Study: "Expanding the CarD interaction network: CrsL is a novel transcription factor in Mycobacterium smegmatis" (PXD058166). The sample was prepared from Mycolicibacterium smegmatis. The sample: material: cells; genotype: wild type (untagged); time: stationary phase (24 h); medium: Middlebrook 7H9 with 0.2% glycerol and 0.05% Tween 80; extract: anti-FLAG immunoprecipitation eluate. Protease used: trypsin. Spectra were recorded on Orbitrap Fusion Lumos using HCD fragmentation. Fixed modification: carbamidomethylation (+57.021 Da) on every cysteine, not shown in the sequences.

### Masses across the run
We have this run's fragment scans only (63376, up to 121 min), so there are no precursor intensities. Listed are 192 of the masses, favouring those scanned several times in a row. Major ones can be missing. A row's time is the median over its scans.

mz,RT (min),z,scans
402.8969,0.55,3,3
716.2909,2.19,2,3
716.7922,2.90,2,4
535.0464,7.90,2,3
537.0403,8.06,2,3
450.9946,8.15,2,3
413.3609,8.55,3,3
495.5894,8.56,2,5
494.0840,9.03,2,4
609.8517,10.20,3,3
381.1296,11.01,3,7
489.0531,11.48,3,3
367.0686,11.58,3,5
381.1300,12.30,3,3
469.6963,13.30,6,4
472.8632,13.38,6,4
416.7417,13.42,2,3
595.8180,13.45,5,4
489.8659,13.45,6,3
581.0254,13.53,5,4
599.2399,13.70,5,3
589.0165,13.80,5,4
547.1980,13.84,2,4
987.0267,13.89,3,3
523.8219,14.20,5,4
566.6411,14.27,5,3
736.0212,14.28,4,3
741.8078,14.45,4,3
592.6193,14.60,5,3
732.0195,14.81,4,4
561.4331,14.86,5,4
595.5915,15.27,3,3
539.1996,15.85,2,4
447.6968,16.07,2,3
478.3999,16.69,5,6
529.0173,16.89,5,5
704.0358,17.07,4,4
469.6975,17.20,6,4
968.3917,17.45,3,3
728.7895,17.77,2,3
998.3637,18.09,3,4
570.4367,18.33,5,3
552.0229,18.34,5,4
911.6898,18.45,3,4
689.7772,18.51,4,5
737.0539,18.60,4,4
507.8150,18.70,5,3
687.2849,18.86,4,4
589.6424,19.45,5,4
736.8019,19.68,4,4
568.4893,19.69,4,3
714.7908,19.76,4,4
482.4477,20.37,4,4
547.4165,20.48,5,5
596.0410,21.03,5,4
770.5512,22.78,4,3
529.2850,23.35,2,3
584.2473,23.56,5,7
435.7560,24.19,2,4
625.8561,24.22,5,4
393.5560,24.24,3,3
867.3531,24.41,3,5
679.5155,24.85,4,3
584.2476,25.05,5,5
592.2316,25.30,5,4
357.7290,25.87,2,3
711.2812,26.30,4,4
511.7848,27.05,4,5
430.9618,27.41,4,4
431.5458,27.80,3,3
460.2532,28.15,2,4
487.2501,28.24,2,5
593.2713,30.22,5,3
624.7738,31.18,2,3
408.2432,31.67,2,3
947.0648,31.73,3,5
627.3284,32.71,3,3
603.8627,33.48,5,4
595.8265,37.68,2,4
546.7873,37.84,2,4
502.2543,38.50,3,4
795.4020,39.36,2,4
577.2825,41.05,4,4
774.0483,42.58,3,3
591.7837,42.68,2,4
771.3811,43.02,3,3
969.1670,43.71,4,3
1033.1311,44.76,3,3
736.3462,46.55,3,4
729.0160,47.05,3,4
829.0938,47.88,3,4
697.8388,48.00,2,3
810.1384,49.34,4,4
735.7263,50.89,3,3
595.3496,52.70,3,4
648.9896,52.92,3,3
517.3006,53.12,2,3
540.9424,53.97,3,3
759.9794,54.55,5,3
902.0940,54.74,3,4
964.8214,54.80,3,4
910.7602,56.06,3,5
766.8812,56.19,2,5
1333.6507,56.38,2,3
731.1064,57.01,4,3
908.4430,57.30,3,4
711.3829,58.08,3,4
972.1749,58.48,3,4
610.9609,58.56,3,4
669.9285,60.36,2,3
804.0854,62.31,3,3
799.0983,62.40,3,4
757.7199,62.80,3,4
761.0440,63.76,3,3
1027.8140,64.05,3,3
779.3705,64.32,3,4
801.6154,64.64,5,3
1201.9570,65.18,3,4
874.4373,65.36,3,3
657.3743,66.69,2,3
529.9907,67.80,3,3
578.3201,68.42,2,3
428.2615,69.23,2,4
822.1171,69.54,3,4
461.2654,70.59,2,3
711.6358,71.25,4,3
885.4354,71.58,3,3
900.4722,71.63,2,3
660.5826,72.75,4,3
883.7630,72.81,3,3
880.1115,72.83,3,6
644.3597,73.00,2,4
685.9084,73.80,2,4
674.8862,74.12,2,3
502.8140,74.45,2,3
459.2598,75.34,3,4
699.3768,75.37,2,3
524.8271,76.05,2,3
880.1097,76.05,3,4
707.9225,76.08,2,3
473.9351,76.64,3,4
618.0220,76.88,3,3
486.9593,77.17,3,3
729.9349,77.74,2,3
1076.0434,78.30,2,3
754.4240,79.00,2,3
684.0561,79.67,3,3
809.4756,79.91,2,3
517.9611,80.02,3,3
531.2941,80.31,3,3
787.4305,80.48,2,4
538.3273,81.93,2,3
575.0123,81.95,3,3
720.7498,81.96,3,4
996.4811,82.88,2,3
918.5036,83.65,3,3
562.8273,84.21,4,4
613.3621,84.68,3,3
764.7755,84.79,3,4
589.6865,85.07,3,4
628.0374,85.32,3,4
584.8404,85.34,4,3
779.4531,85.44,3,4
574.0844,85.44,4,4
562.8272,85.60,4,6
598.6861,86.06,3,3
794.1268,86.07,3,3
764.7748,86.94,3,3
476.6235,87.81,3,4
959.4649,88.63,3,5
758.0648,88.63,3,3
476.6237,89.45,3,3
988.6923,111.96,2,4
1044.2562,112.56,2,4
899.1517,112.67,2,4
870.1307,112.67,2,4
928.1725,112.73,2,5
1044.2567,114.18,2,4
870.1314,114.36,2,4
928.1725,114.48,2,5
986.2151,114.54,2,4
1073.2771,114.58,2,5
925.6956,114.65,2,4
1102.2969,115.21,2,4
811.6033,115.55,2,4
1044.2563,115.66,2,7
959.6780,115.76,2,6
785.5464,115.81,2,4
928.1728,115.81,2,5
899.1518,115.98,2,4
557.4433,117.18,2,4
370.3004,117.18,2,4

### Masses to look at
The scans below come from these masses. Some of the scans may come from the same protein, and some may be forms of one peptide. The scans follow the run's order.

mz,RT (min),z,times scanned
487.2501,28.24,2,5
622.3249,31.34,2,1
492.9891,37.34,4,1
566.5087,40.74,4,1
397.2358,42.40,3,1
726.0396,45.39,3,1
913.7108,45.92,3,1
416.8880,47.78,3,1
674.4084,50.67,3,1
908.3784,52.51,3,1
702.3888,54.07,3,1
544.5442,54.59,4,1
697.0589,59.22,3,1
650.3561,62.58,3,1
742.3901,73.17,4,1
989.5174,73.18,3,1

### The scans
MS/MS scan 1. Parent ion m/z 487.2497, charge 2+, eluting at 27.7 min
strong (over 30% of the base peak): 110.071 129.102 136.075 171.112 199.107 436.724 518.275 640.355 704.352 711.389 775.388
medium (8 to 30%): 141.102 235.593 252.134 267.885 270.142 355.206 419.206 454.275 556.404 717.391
Fragment matches: 419.206 (y3 +M(ox)PR), 518.275 (y4 +V), 704.352 (y5 +W), 775.388 (y6 +A), 436.724 (y7(2+) +P), 199.107 (b2 +TP), 270.142 (b3 +A), 355.206 (y3-CH4SO), 454.275 (y4-CH4SO), 640.355 (y5-CH4SO), 711.389 (y6-CH4SO), 252.134 (b3-H2O), 171.112 (a2)
Sequence: TPAWVM(ox)PR
Match confidence: 99%
Lower-ranked matches: -

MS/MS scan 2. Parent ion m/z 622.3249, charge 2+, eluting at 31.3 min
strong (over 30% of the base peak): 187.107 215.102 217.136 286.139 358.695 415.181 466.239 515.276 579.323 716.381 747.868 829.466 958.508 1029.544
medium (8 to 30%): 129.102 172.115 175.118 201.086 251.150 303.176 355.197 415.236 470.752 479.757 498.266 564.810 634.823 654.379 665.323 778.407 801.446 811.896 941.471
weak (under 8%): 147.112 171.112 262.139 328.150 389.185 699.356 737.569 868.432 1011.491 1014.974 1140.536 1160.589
Fragment matches: 175.118 (y1 +R), 303.176 (y2 +Q), 466.239 (y3 +Y), 579.323 (y4 +L), 716.381 (y5 +H), 358.695 (y5(2+)), 829.466 (y6 +L), 415.236 (y6(2+)), 958.508 (y7 +E), 479.757 (y7(2+)), 1029.544 (y8 +A), 515.276 (y8(2+)), 564.810 (y9(2+) +V), 215.102 (b2 +DV), 286.139 (b3 +A), 415.181 (b4 +E), 665.323 (b6 +LH), 778.407 (b7 +L), 941.471 (b8 +Y), 699.356 (y5-NH3), 470.752 (y7-H2O(2+)), 187.107 (a2), 171.112 (int(VA)), 201.086 (int(AE)), 251.150 (int(LH))
Sequence: DVAELHLYQR
Match confidence: 99%
Lower-ranked matches: -

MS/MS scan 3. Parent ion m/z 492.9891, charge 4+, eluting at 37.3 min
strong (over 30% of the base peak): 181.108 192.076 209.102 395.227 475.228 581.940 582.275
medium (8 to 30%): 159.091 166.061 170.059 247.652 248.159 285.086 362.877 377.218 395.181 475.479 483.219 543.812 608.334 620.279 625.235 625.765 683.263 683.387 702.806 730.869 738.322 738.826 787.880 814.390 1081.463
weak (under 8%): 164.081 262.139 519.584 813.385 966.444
Fragment matches: 248.159 (y2 +TK), 395.227 (y3 +F), 247.652 (y4(2+) +V), 543.812 (y8(2+)), 362.877 (y8(3+)), 608.334 (y9(2+) +E), 787.880 (y12(2+) +DDE), 475.228 (y14(4+) +HW), 209.102 (b2 +AH), 395.181 (b3 +W), 625.235 (b5 +DD), 738.322 (b11(2+)), 377.218 (y3-H2O), 181.108 (a2), 159.091 (W immonium), 475.479 (y14(4+) M+1), 738.826 (b11(2+) M+1)
Sequence: AHWDDEELRWHVFTK
Match confidence: 99%
Lower-ranked matches: -

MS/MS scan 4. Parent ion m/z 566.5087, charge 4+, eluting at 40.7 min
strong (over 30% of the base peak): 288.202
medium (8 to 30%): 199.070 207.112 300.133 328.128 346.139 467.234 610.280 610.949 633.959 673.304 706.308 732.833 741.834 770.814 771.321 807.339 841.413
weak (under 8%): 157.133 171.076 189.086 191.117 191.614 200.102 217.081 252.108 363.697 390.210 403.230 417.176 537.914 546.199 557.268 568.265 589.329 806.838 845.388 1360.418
Fragment matches: 288.202 (y2 +LR), 403.230 (y3 +D), 589.329 (y5 +SV), 363.697 (y6(2+) +H), 841.413 (y7 +D), 673.304 (y11(2+)), 741.834 (y12(2+) +H), 610.280 (y16(3+)), 633.959 (y17(3+) +A), 217.081 (b2 +ES), 732.833 (y12-H2O(2+)), 199.070 (b2-H2O), 346.139 (b3-H2O), 417.176 (b4-H2O), 189.086 (a2), 200.102 (int(AQ))
Sequence: ESFAGAAFHSAQW(diox)DHSVDLR
Match confidence: 85%
Lower-ranked matches: -

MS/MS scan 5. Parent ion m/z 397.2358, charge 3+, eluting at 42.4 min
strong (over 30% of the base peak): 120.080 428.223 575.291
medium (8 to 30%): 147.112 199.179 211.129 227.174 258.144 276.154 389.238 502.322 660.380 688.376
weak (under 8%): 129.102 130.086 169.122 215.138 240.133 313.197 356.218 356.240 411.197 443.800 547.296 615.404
Fragment matches: 147.112 (y1 +K), 276.154 (y2 +E), 389.238 (y3 +L), 502.322 (y4 +I), 615.404 (y5 +L), 313.197 (b3 +RGV), 428.223 (b4 +D), 575.291 (b5 +F), 688.376 (b6 +L), 129.102 (y1-H2O), 130.086 (y1-NH3), 258.144 (y2-H2O), 411.197 (b4-NH3), 547.296 (a5), 660.380 (a6), 199.179 (int(LI-CO)), 227.174 (int(LI)), 356.218 (int(ILE)), 120.080 (F immonium)
Sequence: RGVDFLILEK
Match confidence: 99%
Lower-ranked matches: -

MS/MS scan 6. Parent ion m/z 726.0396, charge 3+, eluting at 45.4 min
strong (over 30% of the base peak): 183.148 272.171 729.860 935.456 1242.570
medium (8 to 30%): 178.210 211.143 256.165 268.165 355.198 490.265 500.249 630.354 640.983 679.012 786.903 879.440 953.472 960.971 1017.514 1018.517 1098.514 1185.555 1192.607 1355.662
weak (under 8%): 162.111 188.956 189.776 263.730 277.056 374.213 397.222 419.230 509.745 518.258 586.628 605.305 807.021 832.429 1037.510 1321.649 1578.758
Fragment matches: 272.171 (y2 +PR), 630.354 (y5 +TKE), 832.429 (y7 +AM), 1192.607 (y11), 1321.649 (y12 +E), 729.860 (y13(2+) +H), 879.440 (y15(2+) +WI), 960.971 (y16(2+) +Y), 640.983 (y16(3+)), 1017.514 (y17(2+) +I), 256.165 (b3 +AAI), 419.230 (b4 +Y), 605.305 (b5 +W), 1018.517 (y9-H2O), 355.198 (int(KEP))
Sequence: AAIYWIHEGVGFAMTKEPR
Match confidence: 99%
Lower-ranked matches: -

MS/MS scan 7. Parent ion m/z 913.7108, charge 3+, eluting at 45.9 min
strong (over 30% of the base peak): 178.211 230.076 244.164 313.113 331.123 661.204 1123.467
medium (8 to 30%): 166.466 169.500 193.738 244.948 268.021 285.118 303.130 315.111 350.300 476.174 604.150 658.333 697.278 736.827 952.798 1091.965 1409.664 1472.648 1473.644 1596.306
Fragment matches: 244.164 (y2 +PK), 1472.648 (y12), 736.827 (y12(2+)), 1123.467 (y19(2+)), 230.076 (b2 +DN), 331.123 (b3 +T), 313.113 (b3-H2O), 476.174 (b4-H2O), 303.130 (a3), 315.111 (int(PGC)), 661.204 (int(PGCACD)), 1473.644 (y12 M+1)
Sequence: DNTYPGCACDIPSHM(ox)YSFSFEPK
Match confidence: 60%
Lower-ranked matches: -

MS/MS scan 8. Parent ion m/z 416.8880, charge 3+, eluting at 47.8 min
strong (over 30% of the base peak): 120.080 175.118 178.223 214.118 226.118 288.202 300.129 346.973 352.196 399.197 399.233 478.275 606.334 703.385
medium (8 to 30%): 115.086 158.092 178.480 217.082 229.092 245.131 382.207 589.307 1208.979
Fragment matches: 175.118 (y1 +R), 288.202 (y2 +L), 478.275 (y3 +W(kyn)), 606.334 (y4 +Q), 703.385 (y5 +P), 352.196 (y5(2+)), 214.118 (b2 +VN), 399.197 (b4 +NA), 158.092 (y1-NH3), 589.307 (y4-NH3), 226.118 (int(PQ)), 229.092 (int(NN)), 300.129 (int(NNA)), 120.080 (F immonium)
Sequence: VNNAFPQW(kyn)LR
Match confidence: 90%
Lower-ranked matches: -

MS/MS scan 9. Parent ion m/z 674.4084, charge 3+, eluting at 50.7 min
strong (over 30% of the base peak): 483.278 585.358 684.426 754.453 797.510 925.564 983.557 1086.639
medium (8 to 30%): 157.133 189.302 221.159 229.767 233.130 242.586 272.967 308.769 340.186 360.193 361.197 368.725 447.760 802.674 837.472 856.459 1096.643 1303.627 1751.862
Fragment matches: 585.358 (y5), 684.426 (y6 +V), 797.510 (y7 +I), 925.564 (y8 +Q), 754.453 (b8), 983.557 (b11 +ASA), 1096.643 (b12 +I), 368.725 (b8-H2O(2+)), 447.760 (b10-H2O(2+)), 483.278 (b11-H2O(2+)), 340.186 (int(PEI))
Sequence: RVAVIGTGASAIQIVPEIVK
Match confidence: 90%
Lower-ranked matches: -

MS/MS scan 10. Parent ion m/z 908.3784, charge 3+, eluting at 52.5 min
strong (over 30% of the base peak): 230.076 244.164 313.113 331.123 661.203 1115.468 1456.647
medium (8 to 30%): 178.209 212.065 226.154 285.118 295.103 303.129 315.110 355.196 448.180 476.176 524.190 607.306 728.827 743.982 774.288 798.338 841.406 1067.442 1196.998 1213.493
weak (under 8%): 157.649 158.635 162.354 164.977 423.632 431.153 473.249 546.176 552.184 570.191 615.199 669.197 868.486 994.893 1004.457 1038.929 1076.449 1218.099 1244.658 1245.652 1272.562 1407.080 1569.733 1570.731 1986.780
Fragment matches: 244.164 (y2 +PK), 607.306 (y5 +SFE), 841.406 (y7 +SF), 1272.562 (y10 +HMY), 1456.647 (y12 +PS), 728.827 (y12(2+)), 1569.733 (y13 +I), 1115.468 (y19(2+)), 1196.998 (y20(2+) +Y), 798.338 (y20(3+)), 230.076 (b2 +DN), 331.123 (b3 +T), 226.154 (y2-H2O), 355.196 (y3-H2O), 212.065 (b2-H2O), 313.113 (b3-H2O), 476.176 (b4-H2O), 303.129 (a3), 315.110 (int(PGC)), 546.176 (int(PGCAC)), 661.203 (int(PGCACD)), 1570.731 (y13 M+1)
Sequence: DNTYPGCACDIPSHMYSFSFEPK
Match confidence: 90%
Lower-ranked matches: -

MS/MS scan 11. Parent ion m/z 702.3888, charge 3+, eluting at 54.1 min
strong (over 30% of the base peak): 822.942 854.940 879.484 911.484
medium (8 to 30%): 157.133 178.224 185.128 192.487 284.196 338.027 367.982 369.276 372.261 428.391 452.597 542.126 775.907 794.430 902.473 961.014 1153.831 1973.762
Fragment matches: 775.907 (y14(2+)), 854.940 (y16(2+) +GT), 911.484 (y17(2+) +I), 961.014 (y18(2+) +V), 185.128 (b2 +AL), 284.196 (b3 +V), 822.942 (y16-CH4SO(2+)), 879.484 (y17-CH4SO(2+)), 902.473 (y17-H2O(2+)), 157.133 (a2)
Sequence: ALVIGTGFSGLGM(ox)AIELQRR
Match confidence: 60%
Lower-ranked matches: -

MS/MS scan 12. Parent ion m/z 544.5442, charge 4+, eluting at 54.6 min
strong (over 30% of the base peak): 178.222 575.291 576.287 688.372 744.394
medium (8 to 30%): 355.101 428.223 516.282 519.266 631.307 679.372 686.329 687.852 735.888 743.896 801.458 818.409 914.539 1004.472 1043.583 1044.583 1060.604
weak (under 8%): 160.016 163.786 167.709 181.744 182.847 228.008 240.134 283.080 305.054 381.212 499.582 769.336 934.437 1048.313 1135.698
Relative to scan 5, the neutral mass is about 985.46 Da heavier. Shared peaks include that scan's b4, b5 and b6.
Fragment matches: 519.266 (y4), 576.287 (y5 +G), 818.409 (y7 +EI), 1004.472 (y9 +AD), 631.307 (y11(2+) +EK), 687.852 (y12(2+) +L), 744.394 (y13(2+) +I), 428.223 (b4), 575.291 (b5 +F), 688.372 (b6 +L), 801.458 (b7 +I), 914.539 (b8 +L), 1043.583 (b9 +E), 679.372 (b12(2+) +KAD), 743.896 (b13(2+) +E), 1044.583 (b9 M+1)
Sequence: RGVDFLILEKADEIGGTWR
Match confidence: 99%
Lower-ranked matches: -

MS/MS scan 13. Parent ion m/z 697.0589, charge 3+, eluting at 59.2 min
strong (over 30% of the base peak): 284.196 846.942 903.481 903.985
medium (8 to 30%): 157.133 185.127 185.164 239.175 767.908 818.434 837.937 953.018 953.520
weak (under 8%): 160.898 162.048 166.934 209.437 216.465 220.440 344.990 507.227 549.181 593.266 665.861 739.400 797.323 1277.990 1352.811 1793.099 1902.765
Fragment matches: 665.861 (y12(2+)), 739.400 (y13(2+) +F), 767.908 (y14(2+) +G), 818.434 (y15(2+) +T), 846.942 (y16(2+) +G), 953.018 (y18(2+) +VI), 185.127 (b2 +AL), 284.196 (b3 +V), 903.481 (b10), 837.937 (y16-H2O(2+)), 157.133 (a2), 953.520 (y18(2+) M+1)
Sequence: ALVIGTGFSGLGMAIELQRR
Match confidence: 90%
Lower-ranked matches: -

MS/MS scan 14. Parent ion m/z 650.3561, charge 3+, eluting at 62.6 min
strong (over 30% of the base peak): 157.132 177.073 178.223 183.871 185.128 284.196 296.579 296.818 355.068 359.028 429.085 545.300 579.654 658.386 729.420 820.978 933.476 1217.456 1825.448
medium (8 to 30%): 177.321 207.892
Fragment matches: 545.300 (y4), 658.386 (y5 +I), 729.420 (y6 +A), 933.476 (y8 +GM(ox)), 185.128 (b2 +AL), 284.196 (b3 +V), 157.132 (a2)
Sequence: ALVIGTGFSGLGM(ox)AIELQR
Match confidence: 90%
Lower-ranked matches: -

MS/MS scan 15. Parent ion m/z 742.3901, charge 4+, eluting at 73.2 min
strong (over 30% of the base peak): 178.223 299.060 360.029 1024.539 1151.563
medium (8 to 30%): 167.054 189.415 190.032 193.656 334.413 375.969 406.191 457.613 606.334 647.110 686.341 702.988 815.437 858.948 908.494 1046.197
Fragment matches: 686.341 (y6), 1024.539 (y9 +PQI), 815.437 (y16(2+)), 858.948 (y17(2+) +S), 908.494 (y18(2+) +V), 1151.563 (b10)
Sequence: TGQEYIAQFLVSGAGGLHIPQIPDIEGR
Match confidence: 60%
Lower-ranked matches: -

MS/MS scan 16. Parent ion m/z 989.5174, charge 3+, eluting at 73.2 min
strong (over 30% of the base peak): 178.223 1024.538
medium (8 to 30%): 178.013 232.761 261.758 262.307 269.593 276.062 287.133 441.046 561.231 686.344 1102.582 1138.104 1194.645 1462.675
Fragment matches: 686.344 (y6), 1024.538 (y9 +PQI), 1102.582 (y21(2+)), 1138.104 (y22(2+) +A), 1194.645 (y23(2+) +I), 287.133 (b3 +TGQ), 561.231 (b5-H2O)
Sequence: TGQEYIAQFLVSGAGGLHIPQIPDIEGR
Match confidence: 60%
Lower-ranked matches: -

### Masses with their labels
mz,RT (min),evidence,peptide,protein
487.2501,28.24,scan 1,TPAWVM(ox)PR,Monooxygenase (A0QR91)
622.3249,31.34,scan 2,DVAELHLYQR,Monooxygenase (A0QR91)
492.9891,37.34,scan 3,AHWDDEELRWHVFTK,Monooxygenase (A0QR91)
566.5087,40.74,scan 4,ESFAGAAFHSAQW(diox)DHSVDLR,Monooxygenase (A0QR91)
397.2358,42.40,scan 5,RGVDFLILEK,Monooxygenase (A0QR91)
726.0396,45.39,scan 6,AAIYWIHEGVGFAMTKEPR,Monooxygenase (A0QR91)
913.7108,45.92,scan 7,DNTYPGCACDIPSHM(ox)YSFSFEPK (uncertain),"Monooxygenase (A0QR91), if the peptide is right"
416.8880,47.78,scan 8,VNNAFPQW(kyn)LR,Monooxygenase (A0QR91)
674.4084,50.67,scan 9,RVAVIGTGASAIQIVPEIVK,Monooxygenase (A0QR91)
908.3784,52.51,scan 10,DNTYPGCACDIPSHMYSFSFEPK,Monooxygenase (A0QR91)
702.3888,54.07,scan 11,ALVIGTGFSGLGM(ox)AIELQRR (uncertain),"Monooxygenase (A0QR91), if the peptide is right"
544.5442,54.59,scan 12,RGVDFLILEKADEIGGTWR,Monooxygenase (A0QR91)
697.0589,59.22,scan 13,ALVIGTGFSGLGMAIELQRR,Monooxygenase (A0QR91)
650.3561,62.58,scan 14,ALVIGTGFSGLGM(ox)AIELQR,Monooxygenase (A0QR91)
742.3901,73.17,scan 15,TGQEYIAQFLVSGAGGLHIPQIPDIEGR (uncertain),"Monooxygenase (A0QR91), if the peptide is right"
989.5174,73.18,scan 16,TGQEYIAQFLVSGAGGLHIPQIPDIEGR (uncertain),"Monooxygenase (A0QR91), if the peptide is right"

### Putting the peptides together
- Scans 1, 2, 3, 4, 5, 6, 8, 9, 10, 12, 13 and 14: 12 peptides of Monooxygenase (MSMEG_1030, A0QR91). These scans cover residues 13-73, 112-126, 155-174, 177-224 and 239-257 of its 499 residues. Scans 7, 11, 15 and 16 may belong here too.